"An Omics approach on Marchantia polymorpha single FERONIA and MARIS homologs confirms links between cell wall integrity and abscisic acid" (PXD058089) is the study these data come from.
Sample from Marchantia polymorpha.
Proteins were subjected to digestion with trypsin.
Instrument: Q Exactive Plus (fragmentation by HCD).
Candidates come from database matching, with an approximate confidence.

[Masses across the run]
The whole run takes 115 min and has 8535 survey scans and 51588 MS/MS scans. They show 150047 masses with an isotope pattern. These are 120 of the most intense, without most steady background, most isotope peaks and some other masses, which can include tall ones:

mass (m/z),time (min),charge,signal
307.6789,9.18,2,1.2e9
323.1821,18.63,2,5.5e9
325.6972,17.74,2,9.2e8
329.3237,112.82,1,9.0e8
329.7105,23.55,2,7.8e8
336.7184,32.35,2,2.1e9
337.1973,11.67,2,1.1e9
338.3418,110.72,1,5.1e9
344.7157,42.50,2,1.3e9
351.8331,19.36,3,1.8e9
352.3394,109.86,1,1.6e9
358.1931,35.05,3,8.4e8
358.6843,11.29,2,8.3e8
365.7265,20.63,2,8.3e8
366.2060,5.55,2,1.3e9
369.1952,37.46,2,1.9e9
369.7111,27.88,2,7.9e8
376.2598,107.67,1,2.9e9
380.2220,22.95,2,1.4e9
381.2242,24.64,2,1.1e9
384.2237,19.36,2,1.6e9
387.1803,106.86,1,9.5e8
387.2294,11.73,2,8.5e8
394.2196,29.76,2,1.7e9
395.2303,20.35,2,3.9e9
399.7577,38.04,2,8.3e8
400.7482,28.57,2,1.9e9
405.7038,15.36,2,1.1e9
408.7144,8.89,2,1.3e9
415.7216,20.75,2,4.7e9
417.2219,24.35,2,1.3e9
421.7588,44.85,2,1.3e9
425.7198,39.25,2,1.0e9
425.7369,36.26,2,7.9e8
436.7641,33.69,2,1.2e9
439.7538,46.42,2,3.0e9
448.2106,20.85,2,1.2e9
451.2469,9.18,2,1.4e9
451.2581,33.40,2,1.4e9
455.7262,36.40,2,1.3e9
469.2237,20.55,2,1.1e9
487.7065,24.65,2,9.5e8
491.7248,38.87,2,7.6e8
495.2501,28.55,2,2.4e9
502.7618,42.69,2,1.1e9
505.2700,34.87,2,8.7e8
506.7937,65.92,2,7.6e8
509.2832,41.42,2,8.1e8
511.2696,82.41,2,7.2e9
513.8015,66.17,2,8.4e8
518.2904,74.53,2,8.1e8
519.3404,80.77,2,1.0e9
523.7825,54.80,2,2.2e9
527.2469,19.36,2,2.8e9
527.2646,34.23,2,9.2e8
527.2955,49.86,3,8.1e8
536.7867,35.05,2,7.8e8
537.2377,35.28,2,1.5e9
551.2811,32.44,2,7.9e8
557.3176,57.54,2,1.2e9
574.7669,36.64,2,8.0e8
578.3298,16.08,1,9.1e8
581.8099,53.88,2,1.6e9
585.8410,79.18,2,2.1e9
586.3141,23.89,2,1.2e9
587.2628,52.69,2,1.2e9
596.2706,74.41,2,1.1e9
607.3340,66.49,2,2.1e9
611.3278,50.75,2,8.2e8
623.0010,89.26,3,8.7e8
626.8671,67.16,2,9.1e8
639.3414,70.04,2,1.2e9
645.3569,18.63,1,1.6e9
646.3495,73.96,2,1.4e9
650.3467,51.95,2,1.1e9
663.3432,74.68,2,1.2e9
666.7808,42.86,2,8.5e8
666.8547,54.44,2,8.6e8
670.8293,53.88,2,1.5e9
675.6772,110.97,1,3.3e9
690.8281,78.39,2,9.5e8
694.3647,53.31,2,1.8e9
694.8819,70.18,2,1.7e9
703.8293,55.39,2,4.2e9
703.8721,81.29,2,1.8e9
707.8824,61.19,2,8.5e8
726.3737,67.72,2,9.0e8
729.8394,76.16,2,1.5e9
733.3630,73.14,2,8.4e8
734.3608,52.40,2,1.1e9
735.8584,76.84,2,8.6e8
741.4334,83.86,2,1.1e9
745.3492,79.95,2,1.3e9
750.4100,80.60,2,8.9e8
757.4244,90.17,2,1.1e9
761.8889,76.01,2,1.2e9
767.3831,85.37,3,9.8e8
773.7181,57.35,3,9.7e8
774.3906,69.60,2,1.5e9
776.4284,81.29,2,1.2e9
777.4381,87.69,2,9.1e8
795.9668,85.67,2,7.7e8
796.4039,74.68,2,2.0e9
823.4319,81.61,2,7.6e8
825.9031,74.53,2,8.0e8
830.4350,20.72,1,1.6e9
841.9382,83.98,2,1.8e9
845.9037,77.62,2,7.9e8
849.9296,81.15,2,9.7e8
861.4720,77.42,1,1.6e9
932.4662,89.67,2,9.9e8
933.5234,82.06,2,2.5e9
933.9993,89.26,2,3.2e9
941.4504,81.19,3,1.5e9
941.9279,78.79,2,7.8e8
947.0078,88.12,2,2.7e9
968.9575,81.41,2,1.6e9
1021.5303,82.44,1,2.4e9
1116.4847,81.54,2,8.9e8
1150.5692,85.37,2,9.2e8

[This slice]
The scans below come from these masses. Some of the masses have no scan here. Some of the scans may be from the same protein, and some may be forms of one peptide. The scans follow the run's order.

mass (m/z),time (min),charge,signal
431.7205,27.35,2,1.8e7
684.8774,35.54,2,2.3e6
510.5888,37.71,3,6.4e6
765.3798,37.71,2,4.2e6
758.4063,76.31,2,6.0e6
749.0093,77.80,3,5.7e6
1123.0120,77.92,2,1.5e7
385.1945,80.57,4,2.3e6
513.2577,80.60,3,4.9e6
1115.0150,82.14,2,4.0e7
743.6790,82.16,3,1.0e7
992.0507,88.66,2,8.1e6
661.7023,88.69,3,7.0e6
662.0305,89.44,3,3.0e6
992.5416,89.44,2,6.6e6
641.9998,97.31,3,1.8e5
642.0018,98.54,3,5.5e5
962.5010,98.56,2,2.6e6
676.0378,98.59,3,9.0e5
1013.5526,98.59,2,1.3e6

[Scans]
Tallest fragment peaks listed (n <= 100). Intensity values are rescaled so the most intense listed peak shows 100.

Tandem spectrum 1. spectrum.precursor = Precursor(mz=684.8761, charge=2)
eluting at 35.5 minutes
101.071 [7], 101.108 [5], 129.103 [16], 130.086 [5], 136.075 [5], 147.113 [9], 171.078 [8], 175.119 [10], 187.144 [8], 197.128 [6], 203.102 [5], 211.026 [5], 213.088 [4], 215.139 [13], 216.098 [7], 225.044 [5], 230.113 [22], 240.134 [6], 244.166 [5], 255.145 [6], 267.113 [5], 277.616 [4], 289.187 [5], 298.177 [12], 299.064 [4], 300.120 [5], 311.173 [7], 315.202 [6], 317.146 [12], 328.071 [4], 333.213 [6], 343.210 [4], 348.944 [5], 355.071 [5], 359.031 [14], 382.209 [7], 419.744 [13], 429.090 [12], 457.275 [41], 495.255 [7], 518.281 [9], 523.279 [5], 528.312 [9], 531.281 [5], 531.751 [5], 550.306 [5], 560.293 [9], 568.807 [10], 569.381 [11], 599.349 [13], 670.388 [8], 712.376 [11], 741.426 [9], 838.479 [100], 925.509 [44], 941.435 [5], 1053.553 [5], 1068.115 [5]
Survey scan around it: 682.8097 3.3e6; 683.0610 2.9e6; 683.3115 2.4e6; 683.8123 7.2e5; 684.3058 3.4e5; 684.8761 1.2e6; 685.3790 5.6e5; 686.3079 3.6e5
Peptide matches: {"LTTQSPAAAAPAAAK": 0.99}
From: Uncharacterized protein (Mp_7g04100, A0AAF6BVZ3)
Fragment ions:
| m/z | ion |
|---|---|
| 147.113 | y1 |
| 289.187 | y3 |
| 457.275 | y5 |
| 528.312 | y6 |
| 599.349 | y7 |
| 670.388 | y8 |
| 741.426 | y9 |
| 838.479 | y10 |
| 419.744 | y10++ |
| 925.509 | y11 |
| 215.139 | b2 |
| 531.281 | b5 |
| 129.103 | y1-H2O |
| 130.086 | y1-NH3 |
| 518.281 | y12-H2O++ |
| 568.807 | y13-H2O++ |
| 197.128 | b2-H2O |
| 298.177 | b3-H2O |
| 187.144 | a2 |
| 203.102 | TT internal |
| 216.098 | QS internal |
| 230.113 | TQ internal |
| 240.134 | PAA internal |
| 311.173 | PAAA internal |
| 317.146 | TQS internal |
| 382.209 | PAAAA internal |
| 101.071 | imm Q |
| 101.108 | imm K |

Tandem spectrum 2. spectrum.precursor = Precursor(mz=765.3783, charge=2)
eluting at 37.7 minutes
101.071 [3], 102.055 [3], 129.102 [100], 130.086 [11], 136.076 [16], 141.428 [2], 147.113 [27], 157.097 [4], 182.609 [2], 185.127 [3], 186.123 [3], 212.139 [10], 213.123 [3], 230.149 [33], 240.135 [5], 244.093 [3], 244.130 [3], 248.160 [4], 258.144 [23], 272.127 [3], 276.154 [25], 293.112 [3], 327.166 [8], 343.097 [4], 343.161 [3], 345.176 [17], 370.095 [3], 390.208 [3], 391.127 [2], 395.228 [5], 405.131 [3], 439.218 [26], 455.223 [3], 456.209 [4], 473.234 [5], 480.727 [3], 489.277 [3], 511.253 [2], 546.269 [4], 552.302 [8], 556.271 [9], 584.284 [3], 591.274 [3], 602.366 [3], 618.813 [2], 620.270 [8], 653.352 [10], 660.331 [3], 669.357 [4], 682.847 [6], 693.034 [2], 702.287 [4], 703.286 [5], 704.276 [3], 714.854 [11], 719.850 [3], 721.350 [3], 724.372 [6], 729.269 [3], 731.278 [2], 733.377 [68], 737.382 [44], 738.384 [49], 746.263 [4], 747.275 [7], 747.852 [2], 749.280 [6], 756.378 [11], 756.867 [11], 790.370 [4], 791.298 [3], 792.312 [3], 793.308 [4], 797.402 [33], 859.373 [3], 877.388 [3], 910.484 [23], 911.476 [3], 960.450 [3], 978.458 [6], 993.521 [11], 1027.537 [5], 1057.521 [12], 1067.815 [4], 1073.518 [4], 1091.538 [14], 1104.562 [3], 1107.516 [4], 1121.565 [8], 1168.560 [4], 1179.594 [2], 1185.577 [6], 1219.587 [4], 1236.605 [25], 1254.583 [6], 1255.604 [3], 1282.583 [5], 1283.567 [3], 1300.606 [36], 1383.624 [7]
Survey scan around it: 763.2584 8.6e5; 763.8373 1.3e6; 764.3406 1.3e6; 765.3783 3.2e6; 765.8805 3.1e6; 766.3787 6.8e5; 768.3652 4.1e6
Peptide matches: {"TKDQM[Oxidation]LGSTLYEK": 0.99}
From: Uncharacterized protein (Mp_7g04100, A0AAF6BVZ3)
Fragment ions:
| m/z | ion |
|---|---|
| 147.113 | y1 |
| 276.154 | y2 |
| 439.218 | y3 |
| 552.302 | y4 |
| 653.352 | y5 |
| 797.402 | y7 |
| 910.484 | y8 |
| 1057.521 | y9 |
| 1185.577 | y10 |
| 1300.606 | y11 |
| 714.854 | y12++ |
| 230.149 | b2 |
| 345.176 | b3 |
| 473.234 | b4 |
| 620.270 | b5 |
| 790.370 | b7 |
| 978.458 | b9 |
| 1091.538 | b10 |
| 546.269 | b10++ |
| 129.102 | y1-H2O |
| 130.086 | y1-NH3 |
| 258.144 | y2-H2O |
| 993.521 | y9-CH4SO |
| 1168.560 | y10-NH3 |
| 584.284 | y10-H2O++ |
| 1236.605 | y11-CH4SO |
| 212.139 | b2-H2O |
| 213.123 | b2-NH3 |
| 327.166 | b3-H2O |
| 455.223 | b4-H2O |
| 456.209 | b4-NH3 |
| 556.271 | b5-CH4SO |
| 669.357 | b6-CH4SO |
| 960.450 | b9-H2O |
| 480.727 | b9-H2O++ |
| 1027.537 | b10-CH4SO |
| 1073.518 | b10-H2O |
| 733.377 | precursor-CH4SO++ |
| 756.378 | precursor-H2O++ |
| 756.867 | precursor-NH3++ |
| 244.093 | DQ internal |
| 244.130 | KD internal |
| 293.112 | YE internal |
| 391.127 | DQM[Oxidation] internal |
| 101.071 | imm Q |
| 102.055 | imm E |
| 136.076 | imm Y |

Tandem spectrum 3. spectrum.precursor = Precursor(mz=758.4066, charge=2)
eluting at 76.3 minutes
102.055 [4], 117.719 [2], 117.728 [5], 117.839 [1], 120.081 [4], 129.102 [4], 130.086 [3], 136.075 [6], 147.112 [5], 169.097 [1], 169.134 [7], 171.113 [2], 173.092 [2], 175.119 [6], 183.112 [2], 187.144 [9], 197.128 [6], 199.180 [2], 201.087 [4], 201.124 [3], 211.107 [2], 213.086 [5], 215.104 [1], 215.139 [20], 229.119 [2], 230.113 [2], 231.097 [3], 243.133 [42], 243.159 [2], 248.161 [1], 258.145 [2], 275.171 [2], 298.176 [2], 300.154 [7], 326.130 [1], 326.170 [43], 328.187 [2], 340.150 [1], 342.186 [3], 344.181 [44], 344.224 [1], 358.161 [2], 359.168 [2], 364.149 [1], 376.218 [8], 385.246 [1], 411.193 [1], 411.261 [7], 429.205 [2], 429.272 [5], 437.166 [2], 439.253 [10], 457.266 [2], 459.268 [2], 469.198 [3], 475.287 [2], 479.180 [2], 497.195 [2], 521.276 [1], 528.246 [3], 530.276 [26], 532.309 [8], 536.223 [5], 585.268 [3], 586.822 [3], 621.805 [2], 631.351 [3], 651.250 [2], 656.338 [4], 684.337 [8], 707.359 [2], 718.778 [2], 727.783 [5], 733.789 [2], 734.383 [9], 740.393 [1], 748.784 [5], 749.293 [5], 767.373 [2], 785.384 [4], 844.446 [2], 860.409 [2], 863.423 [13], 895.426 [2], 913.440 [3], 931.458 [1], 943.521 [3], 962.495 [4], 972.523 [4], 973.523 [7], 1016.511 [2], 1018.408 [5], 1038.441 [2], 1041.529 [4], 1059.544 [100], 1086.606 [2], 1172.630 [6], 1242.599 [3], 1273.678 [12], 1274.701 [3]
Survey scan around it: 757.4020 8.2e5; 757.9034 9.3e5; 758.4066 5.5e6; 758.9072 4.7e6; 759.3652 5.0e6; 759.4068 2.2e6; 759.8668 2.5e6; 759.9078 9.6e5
Peptide matches: {"IETLPVEW[Oxidation]GVTQK": 0.90}
From: Uncharacterized protein (Mp_7g04100, A0AAF6BVZ3)
Fragment ions:
| m/z | ion |
|---|---|
| 147.112 | y1 |
| 275.171 | y2 |
| 376.218 | y3 |
| 475.287 | y4 |
| 532.309 | y5 |
| 734.383 | y6 |
| 863.423 | y7 |
| 962.495 | y8 |
| 1059.544 | y9 |
| 530.276 | y9++ |
| 1172.630 | y10 |
| 586.822 | y10++ |
| 1273.678 | y11 |
| 243.133 | b2 |
| 344.181 | b3 |
| 457.266 | b4 |
| 1041.529 | b9 |
| 129.102 | y1-H2O |
| 130.086 | y1-NH3 |
| 258.145 | y2-NH3 |
| 521.276 | y9-H2O++ |
| 326.170 | b3-H2O |
| 439.253 | b4-H2O |
| 215.139 | a2 |
| 429.272 | a4 |
| 169.134 | PV-CO internal |
| 183.112 | VT-H2O internal |
| 197.128 | PV internal |
| 201.124 | VT internal |
| 211.107 | VE-H2O internal |
| 213.086 | ET-H2O internal |
| 229.119 | VE internal |
| 230.113 | TQ internal |
| 231.097 | ET internal |
| 359.168 | W[Oxidation]GV internal |
| 411.261 | TLPV internal |
| 528.246 | PVEW[Oxidation] internal |
| 585.268 | PVEW[Oxidation]G internal |
| 684.337 | PVEW[Oxidation]GV internal |
| 102.055 | imm E |

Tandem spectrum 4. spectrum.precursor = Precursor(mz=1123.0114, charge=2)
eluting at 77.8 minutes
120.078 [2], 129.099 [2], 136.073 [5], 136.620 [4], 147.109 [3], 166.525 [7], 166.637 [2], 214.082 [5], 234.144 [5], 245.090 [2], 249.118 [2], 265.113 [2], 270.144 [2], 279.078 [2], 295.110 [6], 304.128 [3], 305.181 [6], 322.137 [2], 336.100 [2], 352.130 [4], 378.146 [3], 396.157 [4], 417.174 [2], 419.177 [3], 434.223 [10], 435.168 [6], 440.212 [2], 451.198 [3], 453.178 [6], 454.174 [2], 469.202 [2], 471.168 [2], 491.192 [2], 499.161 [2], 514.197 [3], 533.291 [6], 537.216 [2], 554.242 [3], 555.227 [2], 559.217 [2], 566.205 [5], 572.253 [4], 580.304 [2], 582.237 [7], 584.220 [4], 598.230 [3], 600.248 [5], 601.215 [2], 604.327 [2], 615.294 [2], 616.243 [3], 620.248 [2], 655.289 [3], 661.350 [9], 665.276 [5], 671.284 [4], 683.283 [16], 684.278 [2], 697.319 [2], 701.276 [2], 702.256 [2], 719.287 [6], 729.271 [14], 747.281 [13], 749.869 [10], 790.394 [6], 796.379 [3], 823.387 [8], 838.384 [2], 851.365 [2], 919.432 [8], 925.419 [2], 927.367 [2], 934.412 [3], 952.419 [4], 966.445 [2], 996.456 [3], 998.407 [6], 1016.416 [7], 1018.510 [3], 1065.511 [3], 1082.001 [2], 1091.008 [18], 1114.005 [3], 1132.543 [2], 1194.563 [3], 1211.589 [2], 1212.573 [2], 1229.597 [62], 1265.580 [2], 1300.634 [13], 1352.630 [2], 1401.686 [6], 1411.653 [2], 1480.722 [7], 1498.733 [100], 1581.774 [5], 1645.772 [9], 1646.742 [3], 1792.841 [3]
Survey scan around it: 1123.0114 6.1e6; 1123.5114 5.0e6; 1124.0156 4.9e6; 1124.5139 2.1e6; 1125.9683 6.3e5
Peptide matches: {"MGYTFM[Oxidation]PTAPNVEEGAVEASK": 0.99}
From: Uncharacterized protein (Mp_7g04100, A0AAF6BVZ3)
Fragment ions:
| m/z | ion |
|---|---|
| 234.144 | y2 |
| 305.181 | y3 |
| 434.223 | y4 |
| 533.291 | y5 |
| 604.327 | y6 |
| 661.350 | y7 |
| 790.394 | y8 |
| 919.432 | y9 |
| 1018.510 | y10 |
| 1132.543 | y11 |
| 1229.597 | y12 |
| 1300.634 | y13 |
| 1401.686 | y14 |
| 1498.733 | y15 |
| 749.869 | y15++ |
| 1645.772 | y16 |
| 823.387 | y16++ |
| 1792.841 | y17 |
| 352.130 | b3 |
| 453.178 | b4 |
| 600.248 | b5 |
| 747.281 | b6 |
| 1016.416 | b9 |
| 1211.589 | y12-H2O |
| 1212.573 | y12-NH3 |
| 1480.722 | y15-H2O |
| 1581.774 | y16-CH4SO |
| 435.168 | b4-H2O |
| 582.237 | b5-H2O |
| 683.283 | b6-CH4SO |
| 729.271 | b6-H2O |
| 927.367 | b8-H2O |
| 952.419 | b9-CH4SO |
| 998.407 | b9-H2O |
| 572.253 | a5 |
| 719.287 | a6 |
| 1091.008 | precursor-CH4SO++ |
| 1114.005 | precursor-H2O++ |
| 270.144 | PTA internal |
| 295.110 | FM[Oxidation] internal |
| 304.128 | GYT-H2O internal |
| 322.137 | GYT internal |
| 378.146 | TFM[Oxidation]-H2O internal |
| 396.157 | TFM[Oxidation] internal |
| 440.212 | PNVE internal |
| 559.217 | YTFM[Oxidation] internal |
| 580.304 | PTAPNV internal |
| 120.078 | imm F |

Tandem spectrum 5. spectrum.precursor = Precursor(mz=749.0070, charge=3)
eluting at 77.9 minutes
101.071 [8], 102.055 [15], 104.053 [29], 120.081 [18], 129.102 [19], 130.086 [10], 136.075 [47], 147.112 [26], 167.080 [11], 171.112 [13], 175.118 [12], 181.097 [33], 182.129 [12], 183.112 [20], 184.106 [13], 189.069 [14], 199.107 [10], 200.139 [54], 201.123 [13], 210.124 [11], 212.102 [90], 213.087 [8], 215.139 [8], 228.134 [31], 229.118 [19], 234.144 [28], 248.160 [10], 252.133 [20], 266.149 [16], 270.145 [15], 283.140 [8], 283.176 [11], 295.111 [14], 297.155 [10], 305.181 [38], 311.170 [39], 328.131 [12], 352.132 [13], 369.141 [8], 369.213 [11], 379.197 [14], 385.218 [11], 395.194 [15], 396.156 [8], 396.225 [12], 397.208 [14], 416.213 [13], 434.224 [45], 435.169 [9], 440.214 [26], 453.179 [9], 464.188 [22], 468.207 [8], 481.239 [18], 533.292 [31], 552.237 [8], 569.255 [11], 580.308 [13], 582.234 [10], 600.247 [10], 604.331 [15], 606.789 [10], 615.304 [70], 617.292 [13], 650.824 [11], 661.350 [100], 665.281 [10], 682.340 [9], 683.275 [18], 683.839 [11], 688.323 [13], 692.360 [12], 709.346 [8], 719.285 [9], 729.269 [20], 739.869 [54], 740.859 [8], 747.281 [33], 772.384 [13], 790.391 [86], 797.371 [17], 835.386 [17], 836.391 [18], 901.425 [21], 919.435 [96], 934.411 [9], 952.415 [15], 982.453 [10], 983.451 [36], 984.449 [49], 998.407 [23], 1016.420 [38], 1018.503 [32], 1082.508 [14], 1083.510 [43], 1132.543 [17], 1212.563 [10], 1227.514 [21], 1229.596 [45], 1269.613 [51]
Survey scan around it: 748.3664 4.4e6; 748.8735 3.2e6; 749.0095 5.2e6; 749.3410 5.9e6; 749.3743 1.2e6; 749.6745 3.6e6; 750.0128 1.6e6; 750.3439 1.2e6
Same neutral mass as scan 4, in a different charge state and at about the same time. The peaks in common include scan 4's y5, y6, y7, y8, y9, y10, y11 and y12.
Peptide matches: {"MGYTFM[Oxidation]PTAPNVEEGAVEASK": 0.99}
From: Uncharacterized protein (Mp_7g04100, A0AAF6BVZ3)
Fragment ions:
| m/z | ion |
|---|---|
| 147.112 | y1 |
| 234.144 | y2 |
| 305.181 | y3 |
| 434.224 | y4 |
| 533.292 | y5 |
| 604.331 | y6 |
| 661.350 | y7 |
| 790.391 | y8 |
| 919.435 | y9 |
| 1018.503 | y10 |
| 1132.543 | y11 |
| 1229.596 | y12 |
| 615.304 | y12++ |
| 650.824 | y13++ |
| 189.069 | b2 |
| 352.132 | b3 |
| 453.179 | b4 |
| 600.247 | b5 |
| 747.281 | b6 |
| 1016.420 | b9 |
| 1227.514 | b11 |
| 129.102 | y1-H2O |
| 130.086 | y1-NH3 |
| 416.213 | y4-H2O |
| 772.384 | y8-H2O |
| 901.425 | y9-H2O |
| 1212.563 | y12-NH3 |
| 606.789 | y12-NH3++ |
| 740.859 | y15-H2O++ |
| 435.169 | b4-H2O |
| 582.234 | b5-H2O |
| 729.269 | b6-H2O |
| 952.415 | b9-CH4SO |
| 998.407 | b9-H2O |
| 719.285 | a6 |
| 171.112 | AV internal |
| 181.097 | PT-H2O internal |
| 184.106 | PN-CO internal |
| 199.107 | PT internal |
| 201.123 | VE-CO internal |
| 212.102 | PN internal |
| 229.118 | VE internal |
| 252.133 | PTA-H2O internal |
| 270.145 | PTA internal |
| 283.140 | APN internal |
| 295.111 | FM[Oxidation] internal |
| 311.170 | PNV internal |
| 396.156 | TFM[Oxidation] internal |
| 440.214 | PNVE internal |
| 481.239 | PTAPN internal |
| 569.255 | PNVEE internal |
| 580.308 | PTAPNV internal |
| 102.055 | imm E |
| 104.053 | imm M |
| 120.081 | imm F |
| 136.075 | imm Y |
Likely interfering peptide: QVSVVWDAYEATK [z=2] - b2 228.134, y2 248.160, y6 682.340, y7 797.371, y8 983.451, y9 1082.508

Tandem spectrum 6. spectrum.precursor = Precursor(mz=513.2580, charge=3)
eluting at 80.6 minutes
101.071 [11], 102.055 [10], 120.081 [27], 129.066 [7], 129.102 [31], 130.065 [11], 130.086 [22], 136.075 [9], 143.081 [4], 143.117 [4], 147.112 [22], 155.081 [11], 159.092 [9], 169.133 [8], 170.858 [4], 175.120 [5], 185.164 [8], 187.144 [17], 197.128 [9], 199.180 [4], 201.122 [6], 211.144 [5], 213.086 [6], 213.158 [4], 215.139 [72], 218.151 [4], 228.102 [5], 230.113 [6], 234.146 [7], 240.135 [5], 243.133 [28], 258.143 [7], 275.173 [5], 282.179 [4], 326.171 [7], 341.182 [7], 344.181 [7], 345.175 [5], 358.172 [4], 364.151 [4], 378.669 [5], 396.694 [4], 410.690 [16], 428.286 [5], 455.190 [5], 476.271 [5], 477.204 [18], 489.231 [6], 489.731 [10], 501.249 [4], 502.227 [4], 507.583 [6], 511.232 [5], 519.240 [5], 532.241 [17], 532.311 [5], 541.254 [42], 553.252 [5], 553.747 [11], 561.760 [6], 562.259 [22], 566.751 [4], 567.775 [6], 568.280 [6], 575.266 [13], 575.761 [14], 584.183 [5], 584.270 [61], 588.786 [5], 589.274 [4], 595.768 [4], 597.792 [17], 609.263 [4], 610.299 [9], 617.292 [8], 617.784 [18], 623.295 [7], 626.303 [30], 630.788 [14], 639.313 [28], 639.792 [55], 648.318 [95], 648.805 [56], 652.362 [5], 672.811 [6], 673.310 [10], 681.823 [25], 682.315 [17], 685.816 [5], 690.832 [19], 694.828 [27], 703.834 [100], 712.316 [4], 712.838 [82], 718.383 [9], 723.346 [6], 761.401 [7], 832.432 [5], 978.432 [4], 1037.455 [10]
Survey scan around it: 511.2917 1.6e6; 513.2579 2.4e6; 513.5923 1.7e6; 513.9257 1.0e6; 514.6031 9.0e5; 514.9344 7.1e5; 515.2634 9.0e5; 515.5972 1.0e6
Relative to scan 3, the neutral mass is about 21.95 Da heavier. Recurring here: that scan's b2, b3, y1, y2 and y5. Shifted by that mass, divided by the ion's charge: scan 3's y9++ to 541.254, y10++ to 597.792.
Peptide matches: {"IETLPVEWGVTQK, carrying a calcium ion in place of two protons (+37.947 Da) at an undetermined site": 0.90}
From: Uncharacterized protein (Mp_7g04100, A0AAF6BVZ3)
Fragment ions:
| m/z | ion |
|---|---|
| 147.112 | y1 |
| 275.173 | y2 |
| 532.311 | y5 |
| 718.383 | y6 |
| 541.254 | y9++ |
| 597.792 | y10++ |
| 648.318 | y11++ |
| 712.838 | y12++ |
| 243.133 | b2 |
| 344.181 | b3 |
| 129.102 | y1-H2O |
| 130.086 | y1-NH3 |
| 258.143 | y2-NH3 |
| 532.241 | y9-H2O++ |
| 588.786 | y10-H2O++ |
| 589.274 | y10-NH3++ |
| 639.313 | y11-H2O++ |
| 703.834 | y12-H2O++ |
| 326.171 | b3-H2O |
| 215.139 | a2 |
| 507.583 | precursor-NH3+++ |
| 169.133 | PV-CO internal |
| 197.128 | PV internal |
| 201.122 | VT internal |
| 211.144 | LP internal |
| 230.113 | TQ internal |
| 477.204 | LPVE[Cation:Ca] internal |
| 101.071 | imm Q |
| 102.055 | imm E |
| 159.092 | imm W |

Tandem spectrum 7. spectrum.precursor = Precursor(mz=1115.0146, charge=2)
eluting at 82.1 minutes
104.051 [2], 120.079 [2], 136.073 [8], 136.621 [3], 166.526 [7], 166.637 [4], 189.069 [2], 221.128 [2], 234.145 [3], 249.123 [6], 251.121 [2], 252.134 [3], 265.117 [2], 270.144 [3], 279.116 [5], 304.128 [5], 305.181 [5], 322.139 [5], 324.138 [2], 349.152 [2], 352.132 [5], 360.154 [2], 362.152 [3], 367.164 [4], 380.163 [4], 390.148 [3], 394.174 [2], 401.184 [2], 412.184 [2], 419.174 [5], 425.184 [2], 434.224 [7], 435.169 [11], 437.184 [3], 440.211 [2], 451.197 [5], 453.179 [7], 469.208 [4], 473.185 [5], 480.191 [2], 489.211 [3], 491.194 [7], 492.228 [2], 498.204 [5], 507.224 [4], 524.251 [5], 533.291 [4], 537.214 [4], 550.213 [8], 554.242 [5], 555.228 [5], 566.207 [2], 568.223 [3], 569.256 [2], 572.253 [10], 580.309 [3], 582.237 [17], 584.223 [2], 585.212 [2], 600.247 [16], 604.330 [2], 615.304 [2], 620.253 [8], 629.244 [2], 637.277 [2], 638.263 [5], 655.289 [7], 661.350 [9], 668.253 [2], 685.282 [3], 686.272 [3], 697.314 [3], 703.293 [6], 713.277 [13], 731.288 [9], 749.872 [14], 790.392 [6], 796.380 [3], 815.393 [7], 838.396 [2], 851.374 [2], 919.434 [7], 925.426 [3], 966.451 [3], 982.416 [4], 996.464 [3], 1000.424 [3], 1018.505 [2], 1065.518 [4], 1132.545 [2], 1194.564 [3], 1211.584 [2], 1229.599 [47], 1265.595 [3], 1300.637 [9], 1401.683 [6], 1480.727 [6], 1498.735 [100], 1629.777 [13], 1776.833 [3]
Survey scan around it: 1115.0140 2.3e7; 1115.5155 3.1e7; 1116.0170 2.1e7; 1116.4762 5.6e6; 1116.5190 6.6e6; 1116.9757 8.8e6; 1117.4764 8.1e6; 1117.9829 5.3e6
Against scan 5, the neutral mass is about 15.98 Da lighter. Recurring here: scan 5's y6, y7, y8, y9, y10, y11, y12 and y12++. Shifted by that mass: scan 5's b6 to 731.288, b9 to 1000.424.
Peptide matches: {"MGYTFMPTAPNVEEGAVEASK": 0.99}
From: Uncharacterized protein (Mp_7g04100, A0AAF6BVZ3)
Fragment ions:
| m/z | ion |
|---|---|
| 234.145 | y2 |
| 305.181 | y3 |
| 434.224 | y4 |
| 533.291 | y5 |
| 604.330 | y6 |
| 661.350 | y7 |
| 790.392 | y8 |
| 919.434 | y9 |
| 1018.505 | y10 |
| 1132.545 | y11 |
| 1229.599 | y12 |
| 615.304 | y12++ |
| 1300.637 | y13 |
| 1401.683 | y14 |
| 1498.735 | y15 |
| 749.872 | y15++ |
| 1629.777 | y16 |
| 815.393 | y16++ |
| 1776.833 | y17 |
| 189.069 | b2 |
| 352.132 | b3 |
| 453.179 | b4 |
| 600.247 | b5 |
| 731.288 | b6 |
| 1000.424 | b9 |
| 1211.584 | y12-H2O |
| 1480.727 | y15-H2O |
| 435.169 | b4-H2O |
| 582.237 | b5-H2O |
| 713.277 | b6-H2O |
| 982.416 | b9-H2O |
| 324.138 | a3 |
| 425.184 | a4 |
| 572.253 | a5 |
| 703.293 | a6 |
| 221.128 | TF-CO internal |
| 249.123 | TF internal |
| 251.121 | FM-CO internal |
| 252.134 | PTA-H2O internal |
| 265.117 | YT internal |
| 270.144 | PTA internal |
| 279.116 | FM internal |
| 304.128 | GYT-H2O internal |
| 322.139 | GYT internal |
| 362.152 | TFM-H2O internal |
| 380.163 | TFM internal |
| 394.174 | YTF-H2O internal |
| 401.184 | MPTA internal |
| 412.184 | YTF internal |
| 440.211 | PNVE internal |
| 469.208 | GYTF internal |
| 569.256 | PNVEE internal |
| 580.309 | PTAPNV internal |
| 104.051 | imm M |
| 120.079 | imm F |
| 136.073 | imm Y |

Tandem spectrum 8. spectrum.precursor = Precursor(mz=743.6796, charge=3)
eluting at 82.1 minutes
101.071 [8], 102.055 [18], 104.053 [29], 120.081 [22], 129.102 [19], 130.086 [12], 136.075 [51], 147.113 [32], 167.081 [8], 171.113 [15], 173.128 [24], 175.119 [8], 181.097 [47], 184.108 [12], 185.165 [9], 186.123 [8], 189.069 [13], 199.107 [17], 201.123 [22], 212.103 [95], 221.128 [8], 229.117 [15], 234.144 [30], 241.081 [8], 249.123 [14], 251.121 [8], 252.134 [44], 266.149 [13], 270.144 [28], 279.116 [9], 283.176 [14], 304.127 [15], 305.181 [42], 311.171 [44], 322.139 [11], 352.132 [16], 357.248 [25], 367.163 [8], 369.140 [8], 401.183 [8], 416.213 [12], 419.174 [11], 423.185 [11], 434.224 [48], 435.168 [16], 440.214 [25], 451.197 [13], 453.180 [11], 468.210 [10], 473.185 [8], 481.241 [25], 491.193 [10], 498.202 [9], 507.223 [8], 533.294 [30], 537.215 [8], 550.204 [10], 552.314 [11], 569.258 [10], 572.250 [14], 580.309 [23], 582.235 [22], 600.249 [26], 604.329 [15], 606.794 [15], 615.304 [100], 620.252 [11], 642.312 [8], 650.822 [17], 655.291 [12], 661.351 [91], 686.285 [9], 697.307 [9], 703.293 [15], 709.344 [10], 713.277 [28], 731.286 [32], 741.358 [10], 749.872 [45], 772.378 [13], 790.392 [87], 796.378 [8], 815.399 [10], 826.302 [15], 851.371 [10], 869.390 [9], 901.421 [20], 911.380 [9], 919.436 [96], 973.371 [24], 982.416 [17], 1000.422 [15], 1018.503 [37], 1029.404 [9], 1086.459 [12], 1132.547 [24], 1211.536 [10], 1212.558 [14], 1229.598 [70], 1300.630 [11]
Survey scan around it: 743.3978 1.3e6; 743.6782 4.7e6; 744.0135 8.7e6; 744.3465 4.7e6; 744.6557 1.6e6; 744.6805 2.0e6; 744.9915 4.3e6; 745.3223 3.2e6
The same neutral mass as scan 7, at another charge and at about the same time. Shared peaks include that scan's y9, y10, y11, y12, y12++, y13, y15++ and y16++.
Peptide matches: {"MGYTFMPTAPNVEEGAVEASK": 0.99}
From: Uncharacterized protein (Mp_7g04100, A0AAF6BVZ3)
Fragment ions:
| m/z | ion |
|---|---|
| 147.113 | y1 |
| 234.144 | y2 |
| 305.181 | y3 |
| 434.224 | y4 |
| 533.294 | y5 |
| 604.329 | y6 |
| 661.351 | y7 |
| 790.392 | y8 |
| 919.436 | y9 |
| 1018.503 | y10 |
| 1132.547 | y11 |
| 1229.598 | y12 |
| 615.304 | y12++ |
| 1300.630 | y13 |
| 650.822 | y13++ |
| 749.872 | y15++ |
| 815.399 | y16++ |
| 189.069 | b2 |
| 352.132 | b3 |
| 453.180 | b4 |
| 600.249 | b5 |
| 731.286 | b6 |
| 1000.422 | b9 |
| 129.102 | y1-H2O |
| 130.086 | y1-NH3 |
| 416.213 | y4-H2O |
| 772.378 | y8-H2O |
| 901.421 | y9-H2O |
| 606.794 | y12-NH3++ |
| 642.312 | y13-NH3++ |
| 741.358 | y15-NH3++ |
| 435.168 | b4-H2O |
| 582.235 | b5-H2O |
| 713.277 | b6-H2O |
| 911.380 | b8-H2O |
| 982.416 | b9-H2O |
| 572.250 | a5 |
| 703.293 | a6 |
| 171.113 | AV internal |
| 181.097 | PT-H2O internal |
| 184.108 | PN-CO internal |
| 199.107 | PT internal |
| 201.123 | VE-CO internal |
| 212.103 | PN internal |
| 221.128 | TF-CO internal |
| 229.117 | VE internal |
| 249.123 | TF internal |
| 251.121 | FM-CO internal |
| 252.134 | PTA-H2O internal |
| 270.144 | PTA internal |
| 279.116 | FM internal |
| 304.127 | GYT-H2O internal |
| 311.171 | PNV internal |
| 322.139 | GYT internal |
| 401.183 | MPTA internal |
| 440.214 | PNVE internal |
| 481.241 | PTAPN internal |
| 569.258 | PNVEE internal |
| 580.309 | PTAPNV internal |
| 102.055 | imm E |
| 104.053 | imm M |
| 120.081 | imm F |
| 136.075 | imm Y |

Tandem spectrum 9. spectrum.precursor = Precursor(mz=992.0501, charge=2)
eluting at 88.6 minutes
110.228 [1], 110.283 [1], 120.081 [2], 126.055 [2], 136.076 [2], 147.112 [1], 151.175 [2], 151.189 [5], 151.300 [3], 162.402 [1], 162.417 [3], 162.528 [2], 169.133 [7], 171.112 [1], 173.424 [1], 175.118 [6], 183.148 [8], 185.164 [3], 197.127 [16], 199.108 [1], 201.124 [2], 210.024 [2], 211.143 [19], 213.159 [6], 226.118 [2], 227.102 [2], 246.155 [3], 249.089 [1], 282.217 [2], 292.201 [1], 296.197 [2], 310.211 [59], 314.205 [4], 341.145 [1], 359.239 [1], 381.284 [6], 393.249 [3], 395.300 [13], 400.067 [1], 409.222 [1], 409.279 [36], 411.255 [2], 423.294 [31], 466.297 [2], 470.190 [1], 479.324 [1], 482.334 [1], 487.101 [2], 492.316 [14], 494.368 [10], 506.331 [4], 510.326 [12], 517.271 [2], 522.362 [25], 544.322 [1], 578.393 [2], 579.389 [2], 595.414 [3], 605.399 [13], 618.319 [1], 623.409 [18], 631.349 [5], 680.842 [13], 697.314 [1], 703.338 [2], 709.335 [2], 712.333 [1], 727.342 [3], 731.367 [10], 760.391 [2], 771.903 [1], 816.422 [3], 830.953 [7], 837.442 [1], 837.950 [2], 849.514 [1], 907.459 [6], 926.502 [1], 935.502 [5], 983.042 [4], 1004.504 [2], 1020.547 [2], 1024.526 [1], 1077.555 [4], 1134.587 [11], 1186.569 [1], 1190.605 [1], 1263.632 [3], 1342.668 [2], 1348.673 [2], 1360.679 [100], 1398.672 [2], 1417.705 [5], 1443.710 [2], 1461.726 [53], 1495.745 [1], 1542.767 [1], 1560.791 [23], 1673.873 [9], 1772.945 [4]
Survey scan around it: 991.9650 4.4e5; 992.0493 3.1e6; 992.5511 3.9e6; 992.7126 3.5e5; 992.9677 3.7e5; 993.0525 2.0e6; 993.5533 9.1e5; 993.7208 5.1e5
Peptide matches: {"IPVLVTPEGGIFESNAIAR": 0.99}
From: Uncharacterized protein (Mp_7g04100, A0AAF6BVZ3)
Fragment ions:
| m/z | ion |
|---|---|
| 175.118 | y1 |
| 246.155 | y2 |
| 359.239 | y3 |
| 544.322 | y5 |
| 631.349 | y6 |
| 760.391 | y7 |
| 907.459 | y8 |
| 1020.547 | y9 |
| 1077.555 | y10 |
| 1134.587 | y11 |
| 1263.632 | y12 |
| 1360.679 | y13 |
| 680.842 | y13++ |
| 1461.726 | y14 |
| 731.367 | y14++ |
| 1560.791 | y15 |
| 1673.873 | y16 |
| 837.442 | y16++ |
| 1772.945 | y17 |
| 935.502 | y18++ |
| 211.143 | b2 |
| 310.211 | b3 |
| 423.294 | b4 |
| 522.362 | b5 |
| 623.409 | b6 |
| 1342.668 | y13-H2O |
| 1443.710 | y14-H2O |
| 926.502 | y18-H2O++ |
| 292.201 | b3-H2O |
| 605.399 | b6-H2O |
| 183.148 | a2 |
| 282.217 | a3 |
| 395.300 | a4 |
| 494.368 | a5 |
| 595.414 | a6 |
| 983.042 | precursor-H2O++ |
| 169.133 | PV-CO internal |
| 171.112 | GI internal |
| 185.164 | VL-CO internal |
| 197.127 | PV internal |
| 199.108 | TP internal |
| 201.124 | VT internal |
| 213.159 | VL internal |
| 227.102 | PE internal |
| 296.197 | LVT-H2O internal |
| 314.205 | LVT internal |
| 341.145 | PEGG internal |
| 409.279 | PVLV internal |
| 510.326 | PVLVT internal |
| 120.081 | imm F |
| 837.950 | y16++ isotope |

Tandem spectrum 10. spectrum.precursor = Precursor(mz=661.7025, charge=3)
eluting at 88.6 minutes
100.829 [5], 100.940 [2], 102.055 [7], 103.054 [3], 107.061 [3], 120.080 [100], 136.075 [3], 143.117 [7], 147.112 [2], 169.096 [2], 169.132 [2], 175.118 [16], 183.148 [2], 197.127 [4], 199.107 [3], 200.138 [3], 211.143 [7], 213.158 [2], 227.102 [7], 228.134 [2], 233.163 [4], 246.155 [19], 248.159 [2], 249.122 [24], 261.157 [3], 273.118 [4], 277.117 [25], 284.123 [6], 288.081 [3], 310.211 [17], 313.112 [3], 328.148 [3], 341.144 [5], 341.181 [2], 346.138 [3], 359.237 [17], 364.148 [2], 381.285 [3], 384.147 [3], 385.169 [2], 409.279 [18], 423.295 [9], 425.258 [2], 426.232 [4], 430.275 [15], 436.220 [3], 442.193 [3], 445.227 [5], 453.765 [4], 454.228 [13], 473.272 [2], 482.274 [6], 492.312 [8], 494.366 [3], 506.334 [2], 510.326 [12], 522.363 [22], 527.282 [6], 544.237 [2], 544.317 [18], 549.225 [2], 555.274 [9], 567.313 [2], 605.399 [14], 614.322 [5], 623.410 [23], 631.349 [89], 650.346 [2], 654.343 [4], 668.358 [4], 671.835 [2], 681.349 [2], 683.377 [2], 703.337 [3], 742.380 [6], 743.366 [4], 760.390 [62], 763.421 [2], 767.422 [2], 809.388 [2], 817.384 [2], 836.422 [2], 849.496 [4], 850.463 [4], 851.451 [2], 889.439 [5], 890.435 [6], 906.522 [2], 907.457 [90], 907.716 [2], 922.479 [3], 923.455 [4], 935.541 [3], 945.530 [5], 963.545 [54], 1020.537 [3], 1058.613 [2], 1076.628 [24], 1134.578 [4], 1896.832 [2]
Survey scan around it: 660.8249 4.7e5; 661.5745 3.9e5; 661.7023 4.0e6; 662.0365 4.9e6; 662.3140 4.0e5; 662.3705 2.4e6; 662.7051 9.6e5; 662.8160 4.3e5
The same neutral mass as scan 9, in a different charge state and at about the same time. Shared peaks include scan 9's y2, y3, y5, y6, y7, y8, y9 and y11.
Peptide matches: {"IPVLVTPEGGIFESNAIAR": 0.98}
From: Uncharacterized protein (Mp_7g04100, A0AAF6BVZ3)
Fragment ions:
| m/z | ion |
|---|---|
| 175.118 | y1 |
| 246.155 | y2 |
| 359.237 | y3 |
| 430.275 | y4 |
| 544.317 | y5 |
| 631.349 | y6 |
| 760.390 | y7 |
| 907.457 | y8 |
| 454.228 | y8++ |
| 1020.537 | y9 |
| 1134.578 | y11 |
| 211.143 | b2 |
| 310.211 | b3 |
| 423.295 | b4 |
| 522.363 | b5 |
| 623.410 | b6 |
| 849.496 | b8 |
| 906.522 | b9 |
| 963.545 | b10 |
| 1076.628 | b11 |
| 614.322 | y6-NH3 |
| 742.380 | y7-H2O |
| 743.366 | y7-NH3 |
| 889.439 | y8-H2O |
| 890.435 | y8-NH3 |
| 445.227 | y8-H2O++ |
| 671.835 | y13-H2O++ |
| 605.399 | b6-H2O |
| 945.530 | b10-H2O |
| 1058.613 | b11-H2O |
| 183.148 | a2 |
| 494.366 | a5 |
| 169.132 | PV-CO internal |
| 197.127 | PV internal |
| 199.107 | TP internal |
| 213.158 | VL internal |
| 227.102 | PE internal |
| 228.134 | GGI internal |
| 233.163 | IF-CO internal |
| 249.122 | FE-CO internal |
| 261.157 | IF internal |
| 273.118 | SNA internal |
| 277.117 | FE internal |
| 284.123 | PEG internal |
| 328.148 | TPE internal |
| 341.144 | PEGG internal |
| 346.138 | FES-H2O internal |
| 364.148 | FES internal |
| 385.169 | TPEG internal |
| 409.279 | PVLV internal |
| 510.326 | PVLVT internal |
| 102.055 | imm E |
| 120.080 | imm F |

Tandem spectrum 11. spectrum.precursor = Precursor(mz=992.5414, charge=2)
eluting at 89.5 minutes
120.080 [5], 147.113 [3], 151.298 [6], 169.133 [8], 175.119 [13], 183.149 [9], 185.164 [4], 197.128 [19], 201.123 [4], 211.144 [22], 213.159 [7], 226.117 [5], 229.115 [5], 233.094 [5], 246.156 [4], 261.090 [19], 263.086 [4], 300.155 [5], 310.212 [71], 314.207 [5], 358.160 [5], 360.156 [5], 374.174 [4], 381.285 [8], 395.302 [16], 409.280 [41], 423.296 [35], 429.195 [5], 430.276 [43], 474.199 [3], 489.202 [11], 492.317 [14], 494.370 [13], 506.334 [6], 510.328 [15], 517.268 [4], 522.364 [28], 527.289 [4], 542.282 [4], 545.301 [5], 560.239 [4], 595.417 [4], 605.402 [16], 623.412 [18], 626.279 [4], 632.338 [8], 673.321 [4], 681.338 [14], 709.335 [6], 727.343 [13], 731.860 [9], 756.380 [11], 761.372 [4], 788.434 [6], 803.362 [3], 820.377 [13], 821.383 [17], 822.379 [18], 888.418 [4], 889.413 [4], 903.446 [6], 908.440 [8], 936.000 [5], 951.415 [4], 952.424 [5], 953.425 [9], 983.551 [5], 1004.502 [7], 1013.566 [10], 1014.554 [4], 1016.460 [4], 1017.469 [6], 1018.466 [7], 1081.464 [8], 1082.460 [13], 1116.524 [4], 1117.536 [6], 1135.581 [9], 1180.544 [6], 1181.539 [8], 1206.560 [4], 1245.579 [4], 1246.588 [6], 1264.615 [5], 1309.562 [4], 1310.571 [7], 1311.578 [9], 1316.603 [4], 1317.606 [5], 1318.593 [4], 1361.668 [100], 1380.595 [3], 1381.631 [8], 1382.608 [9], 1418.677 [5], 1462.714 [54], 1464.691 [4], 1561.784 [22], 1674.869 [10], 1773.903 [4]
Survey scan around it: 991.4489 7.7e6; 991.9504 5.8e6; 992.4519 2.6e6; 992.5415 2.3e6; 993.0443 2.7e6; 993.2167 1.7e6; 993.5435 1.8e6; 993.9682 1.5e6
Against scan 10, this peptide measures about 0.98 Da heavier. The peaks in common include scan 10's b2, b3, b4, b5, b6, y1, y2 and y4. Moved by the same mass: scan 10's y5 to 545.301, y6 to 632.338, y7 to 761.372, y8 to 908.440, y11 to 1135.581.
Peptide matches: {"IPVLVTPEGGIFESN[Deamidated]AIAR": 0.99}
From: Uncharacterized protein (Mp_7g04100, A0AAF6BVZ3)
Fragment ions:
| m/z | ion |
|---|---|
| 175.119 | y1 |
| 246.156 | y2 |
| 430.276 | y4 |
| 545.301 | y5 |
| 632.338 | y6 |
| 761.372 | y7 |
| 908.440 | y8 |
| 1135.581 | y11 |
| 1264.615 | y12 |
| 1361.668 | y13 |
| 681.338 | y13++ |
| 1462.714 | y14 |
| 731.860 | y14++ |
| 1561.784 | y15 |
| 1674.869 | y16 |
| 936.000 | y18++ |
| 211.144 | b2 |
| 310.212 | b3 |
| 423.296 | b4 |
| 522.364 | b5 |
| 623.412 | b6 |
| 1004.502 | y9-NH3 |
| 605.402 | b6-H2O |
| 183.149 | a2 |
| 395.302 | a4 |
| 494.370 | a5 |
| 595.417 | a6 |
| 169.133 | PV-CO internal |
| 185.164 | VL-CO internal |
| 197.128 | PV internal |
| 201.123 | VT internal |
| 213.159 | VL internal |
| 300.155 | N[Deamidated]AI internal |
| 314.207 | LVT internal |
| 409.280 | PVLV internal |
| 510.328 | PVLVT internal |
| 120.080 | imm F |

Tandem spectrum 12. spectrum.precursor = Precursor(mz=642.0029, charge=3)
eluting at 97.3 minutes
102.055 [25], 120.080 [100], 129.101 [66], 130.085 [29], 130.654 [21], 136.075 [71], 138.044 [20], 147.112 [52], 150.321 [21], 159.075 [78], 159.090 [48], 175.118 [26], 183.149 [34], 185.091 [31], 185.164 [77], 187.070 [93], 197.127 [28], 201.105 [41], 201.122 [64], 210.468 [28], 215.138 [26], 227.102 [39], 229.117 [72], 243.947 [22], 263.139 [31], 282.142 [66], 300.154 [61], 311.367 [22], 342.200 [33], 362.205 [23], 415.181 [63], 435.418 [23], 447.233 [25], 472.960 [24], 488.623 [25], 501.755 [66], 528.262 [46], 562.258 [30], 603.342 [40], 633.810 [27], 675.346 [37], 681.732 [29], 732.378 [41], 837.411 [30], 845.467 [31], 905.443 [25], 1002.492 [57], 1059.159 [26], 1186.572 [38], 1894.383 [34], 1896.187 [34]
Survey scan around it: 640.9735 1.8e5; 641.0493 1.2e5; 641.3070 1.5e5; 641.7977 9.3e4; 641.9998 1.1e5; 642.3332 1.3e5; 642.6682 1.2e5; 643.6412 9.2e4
Peptide matches: {"N[Deamidated]ALDLLPPSPMVLDNWK": 0.95}
From: Uncharacterized protein (Mp_7g04100, A0AAF6BVZ3)
Fragment ions:
| m/z | ion |
|---|---|
| 147.112 | y1 |
| 447.233 | y3 |
| 562.258 | y4 |
| 675.346 | y5 |
| 905.443 | y7 |
| 1002.492 | y8 |
| 501.755 | y8++ |
| 1186.572 | y10 |
| 187.070 | b2 |
| 300.154 | b3 |
| 415.181 | b4 |
| 528.262 | b5 |
| 129.101 | y1-H2O |
| 130.085 | y1-NH3 |
| 633.810 | y11-NH3++ |
| 282.142 | b3-H2O |
| 159.075 | a2 |
| 185.091 | PS internal |
| 201.122 | LD-CO internal |
| 229.117 | LD internal |
| 342.200 | LDL internal |
| 159.090 | imm W |

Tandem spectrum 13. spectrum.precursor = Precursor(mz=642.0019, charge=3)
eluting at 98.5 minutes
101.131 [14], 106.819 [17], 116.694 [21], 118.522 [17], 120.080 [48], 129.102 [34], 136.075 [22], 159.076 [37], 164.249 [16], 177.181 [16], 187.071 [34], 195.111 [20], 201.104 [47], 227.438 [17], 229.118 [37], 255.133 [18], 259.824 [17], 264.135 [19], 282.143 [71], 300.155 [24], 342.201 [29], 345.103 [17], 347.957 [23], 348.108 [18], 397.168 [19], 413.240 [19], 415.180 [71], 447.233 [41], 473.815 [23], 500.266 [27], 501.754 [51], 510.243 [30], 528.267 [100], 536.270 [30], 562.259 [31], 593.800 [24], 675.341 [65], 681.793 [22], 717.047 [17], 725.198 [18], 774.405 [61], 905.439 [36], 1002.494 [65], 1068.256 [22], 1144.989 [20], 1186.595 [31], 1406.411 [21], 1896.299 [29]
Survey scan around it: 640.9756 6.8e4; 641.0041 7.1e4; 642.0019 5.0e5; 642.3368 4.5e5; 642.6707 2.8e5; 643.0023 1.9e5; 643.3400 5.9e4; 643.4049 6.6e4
The same precursor as scan 12. Recurring here: scan 12's b5, y3, y4, y5, y7, y8, y8++ and y10.
Peptide matches: {"N[Deamidated]ALDLLPPSPMVLDNWK": 0.98}
From: Uncharacterized protein (Mp_7g04100, A0AAF6BVZ3)
Fragment ions:
| m/z | ion |
|---|---|
| 447.233 | y3 |
| 562.259 | y4 |
| 675.341 | y5 |
| 774.405 | y6 |
| 905.439 | y7 |
| 1002.494 | y8 |
| 501.754 | y8++ |
| 1186.595 | y10 |
| 593.800 | y10++ |
| 187.071 | b2 |
| 300.155 | b3 |
| 415.180 | b4 |
| 528.267 | b5 |
| 129.102 | y1-H2O |
| 536.270 | y9-H2O++ |
| 282.143 | b3-H2O |
| 397.168 | b4-H2O |
| 510.243 | b5-H2O |
| 159.076 | a2 |
| 500.266 | a5 |
| 195.111 | PP internal |
| 229.118 | LD internal |
| 342.201 | LDL internal |
| 413.240 | ALDL internal |

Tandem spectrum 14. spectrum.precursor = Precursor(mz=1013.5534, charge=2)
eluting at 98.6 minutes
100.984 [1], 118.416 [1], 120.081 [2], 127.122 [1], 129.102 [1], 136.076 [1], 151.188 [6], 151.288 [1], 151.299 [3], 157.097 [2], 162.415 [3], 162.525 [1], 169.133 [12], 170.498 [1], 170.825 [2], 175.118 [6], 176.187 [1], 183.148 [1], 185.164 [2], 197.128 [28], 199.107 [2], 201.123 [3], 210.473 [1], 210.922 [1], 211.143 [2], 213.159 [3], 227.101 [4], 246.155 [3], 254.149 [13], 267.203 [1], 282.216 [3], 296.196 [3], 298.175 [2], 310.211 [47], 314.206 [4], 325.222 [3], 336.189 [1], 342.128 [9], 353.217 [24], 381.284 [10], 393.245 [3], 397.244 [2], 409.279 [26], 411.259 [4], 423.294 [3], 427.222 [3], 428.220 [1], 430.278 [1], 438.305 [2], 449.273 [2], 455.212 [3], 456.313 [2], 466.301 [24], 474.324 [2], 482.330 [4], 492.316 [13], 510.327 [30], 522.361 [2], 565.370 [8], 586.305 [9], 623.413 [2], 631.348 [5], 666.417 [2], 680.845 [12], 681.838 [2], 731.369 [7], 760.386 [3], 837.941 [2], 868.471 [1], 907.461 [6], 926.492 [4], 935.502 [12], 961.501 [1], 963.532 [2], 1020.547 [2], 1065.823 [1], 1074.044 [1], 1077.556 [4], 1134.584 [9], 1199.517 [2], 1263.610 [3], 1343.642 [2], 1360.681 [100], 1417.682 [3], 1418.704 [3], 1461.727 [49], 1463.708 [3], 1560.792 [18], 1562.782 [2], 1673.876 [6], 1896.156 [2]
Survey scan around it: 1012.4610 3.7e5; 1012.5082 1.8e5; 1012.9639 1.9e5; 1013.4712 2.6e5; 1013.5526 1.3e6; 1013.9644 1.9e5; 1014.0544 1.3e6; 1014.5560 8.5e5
Compared with scan 10, the neutral mass is about 43.01 Da heavier. The peaks in common include scan 10's y1, y2, y4, y6, y7, y8, y9 and y11. Shifted by that mass: scan 10's b2 to 254.149, b3 to 353.217, b4 to 466.301, b5 to 565.370, b6 to 666.417.
Peptide matches: {"[Carbamyl]-IPVLVTPEGGIFESNAIAR": 0.85}
From: Uncharacterized protein (Mp_7g04100, A0AAF6BVZ3)
Fragment ions:
| m/z | ion |
|---|---|
| 175.118 | y1 |
| 246.155 | y2 |
| 430.278 | y4 |
| 631.348 | y6 |
| 760.386 | y7 |
| 907.461 | y8 |
| 1020.547 | y9 |
| 1077.556 | y10 |
| 1134.584 | y11 |
| 1360.681 | y13 |
| 680.845 | y13++ |
| 1461.727 | y14 |
| 731.369 | y14++ |
| 1560.792 | y15 |
| 1673.876 | y16 |
| 935.502 | y18++ |
| 157.097 | b1 |
| 254.149 | b2 |
| 353.217 | b3 |
| 466.301 | b4 |
| 565.370 | b5 |
| 666.417 | b6 |
| 1343.642 | y13-NH3 |
| 926.492 | y18-H2O++ |
| 129.102 | a1 |
| 325.222 | a3 |
| 438.305 | a4 |
| 169.133 | PV-CO internal |
| 185.164 | VL-CO internal |
| 197.128 | PV internal |
| 199.107 | TP internal |
| 201.123 | VT internal |
| 213.159 | VL internal |
| 227.101 | PE internal |
| 296.196 | LVT-H2O internal |
| 298.175 | VTP internal |
| 310.211 | PVL internal |
| 314.206 | LVT internal |
| 409.279 | PVLV internal |
| 411.259 | LVTP internal |
| 510.327 | PVLVT internal |
| 120.081 | imm F |

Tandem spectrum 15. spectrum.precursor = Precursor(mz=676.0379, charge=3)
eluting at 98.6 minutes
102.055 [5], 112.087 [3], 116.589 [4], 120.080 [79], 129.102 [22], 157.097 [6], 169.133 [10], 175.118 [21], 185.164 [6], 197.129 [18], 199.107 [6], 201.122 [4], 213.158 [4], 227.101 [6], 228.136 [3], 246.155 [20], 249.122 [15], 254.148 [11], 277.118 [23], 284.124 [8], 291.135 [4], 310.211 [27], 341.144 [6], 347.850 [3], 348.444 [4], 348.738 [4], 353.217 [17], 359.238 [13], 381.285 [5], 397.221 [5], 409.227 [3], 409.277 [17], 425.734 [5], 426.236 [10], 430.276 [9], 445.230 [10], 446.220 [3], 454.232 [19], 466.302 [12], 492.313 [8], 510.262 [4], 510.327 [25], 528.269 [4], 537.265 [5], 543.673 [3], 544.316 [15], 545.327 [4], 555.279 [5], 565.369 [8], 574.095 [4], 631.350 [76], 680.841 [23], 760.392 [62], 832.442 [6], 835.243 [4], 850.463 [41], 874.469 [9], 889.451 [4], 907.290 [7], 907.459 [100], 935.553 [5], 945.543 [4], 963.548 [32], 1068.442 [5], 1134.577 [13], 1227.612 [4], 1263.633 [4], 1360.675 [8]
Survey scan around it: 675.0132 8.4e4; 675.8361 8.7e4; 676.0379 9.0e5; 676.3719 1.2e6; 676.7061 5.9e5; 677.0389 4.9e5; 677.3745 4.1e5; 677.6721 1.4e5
Same neutral mass as scan 14, in a different charge state and at about the same time. Recurring here: that scan's y2, y4, y6, y7, y8, y11, y13 and y13++.
Peptide matches: {"[Carbamyl]-IPVLVTPEGGIFESNAIAR": 0.85}
From: Uncharacterized protein (Mp_7g04100, A0AAF6BVZ3)
Fragment ions:
| m/z | ion |
|---|---|
| 175.118 | y1 |
| 246.155 | y2 |
| 359.238 | y3 |
| 430.276 | y4 |
| 544.316 | y5 |
| 631.350 | y6 |
| 760.392 | y7 |
| 907.459 | y8 |
| 454.232 | y8++ |
| 1134.577 | y11 |
| 1263.633 | y12 |
| 1360.675 | y13 |
| 680.841 | y13++ |
| 157.097 | b1 |
| 254.148 | b2 |
| 353.217 | b3 |
| 466.302 | b4 |
| 565.369 | b5 |
| 889.451 | y8-H2O |
| 445.230 | y8-H2O++ |
| 129.102 | a1 |
| 169.133 | PV-CO internal |
| 185.164 | VL-CO internal |
| 197.129 | PV internal |
| 199.107 | TP internal |
| 201.122 | VT internal |
| 213.158 | VL internal |
| 227.101 | PE internal |
| 249.122 | FE-CO internal |
| 277.118 | FE internal |
| 284.124 | PEG internal |
| 310.211 | PVL internal |
| 341.144 | PEGG internal |
| 409.277 | PVLV internal |
| 510.327 | PVLVT internal |
| 102.055 | imm E |
| 112.087 | imm R-NH3 |
| 120.080 | imm F |

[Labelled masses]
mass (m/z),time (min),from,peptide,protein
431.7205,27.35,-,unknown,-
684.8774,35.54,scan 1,LTTQSPAAAAPAAAK,Uncharacterized protein (A0AAF6BVZ3)
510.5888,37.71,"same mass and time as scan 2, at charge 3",TKDQM[Oxidation]LGSTLYEK,Uncharacterized protein (A0AAF6BVZ3)
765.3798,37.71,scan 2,TKDQM[Oxidation]LGSTLYEK,Uncharacterized protein (A0AAF6BVZ3)
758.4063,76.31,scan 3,IETLPVEW[Oxidation]GVTQK,Uncharacterized protein (A0AAF6BVZ3)
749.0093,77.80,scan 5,MGYTFM[Oxidation]PTAPNVEEGAVEASK,Uncharacterized protein (A0AAF6BVZ3)
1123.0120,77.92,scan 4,MGYTFM[Oxidation]PTAPNVEEGAVEASK,Uncharacterized protein (A0AAF6BVZ3)
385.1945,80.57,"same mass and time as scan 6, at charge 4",IETLPVEWGVTQK with a calcium ion in place of two protons (+37.947 Da) (unlocalised),Uncharacterized protein (A0AAF6BVZ3)
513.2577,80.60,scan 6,IETLPVEWGVTQK + a calcium ion in place of two protons (+37.947 Da) (site open),Uncharacterized protein (A0AAF6BVZ3)
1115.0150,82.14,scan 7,MGYTFMPTAPNVEEGAVEASK,Uncharacterized protein (A0AAF6BVZ3)
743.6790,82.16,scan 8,MGYTFMPTAPNVEEGAVEASK,Uncharacterized protein (A0AAF6BVZ3)
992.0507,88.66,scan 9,IPVLVTPEGGIFESNAIAR,Uncharacterized protein (A0AAF6BVZ3)
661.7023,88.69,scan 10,IPVLVTPEGGIFESNAIAR,Uncharacterized protein (A0AAF6BVZ3)
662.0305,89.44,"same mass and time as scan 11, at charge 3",IPVLVTPEGGIFESN[Deamidated]AIAR,Uncharacterized protein (A0AAF6BVZ3)
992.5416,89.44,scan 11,IPVLVTPEGGIFESN[Deamidated]AIAR,Uncharacterized protein (A0AAF6BVZ3)
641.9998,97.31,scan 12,N[Deamidated]ALDLLPPSPMVLDNWK,Uncharacterized protein (A0AAF6BVZ3)
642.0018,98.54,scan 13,N[Deamidated]ALDLLPPSPMVLDNWK,Uncharacterized protein (A0AAF6BVZ3)
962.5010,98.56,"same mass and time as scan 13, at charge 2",N[Deamidated]ALDLLPPSPMVLDNWK,Uncharacterized protein (A0AAF6BVZ3)
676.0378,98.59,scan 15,[Carbamyl]-IPVLVTPEGGIFESNAIAR,Uncharacterized protein (A0AAF6BVZ3)
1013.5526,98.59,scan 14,[Carbamyl]-IPVLVTPEGGIFESNAIAR,Uncharacterized protein (A0AAF6BVZ3)

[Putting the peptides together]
- Scans 1, 2, 3, 4, 5, 6, 7, 8, 9, 10, 11, 12, 13, 14 and 15: 6 peptides of Uncharacterized protein (Mp_7g04100, A0AAF6BVZ3). These scans cover residues 28-40, 53-71, 76-88, 114-134, 211-225 and 265-281 of its 423 residues.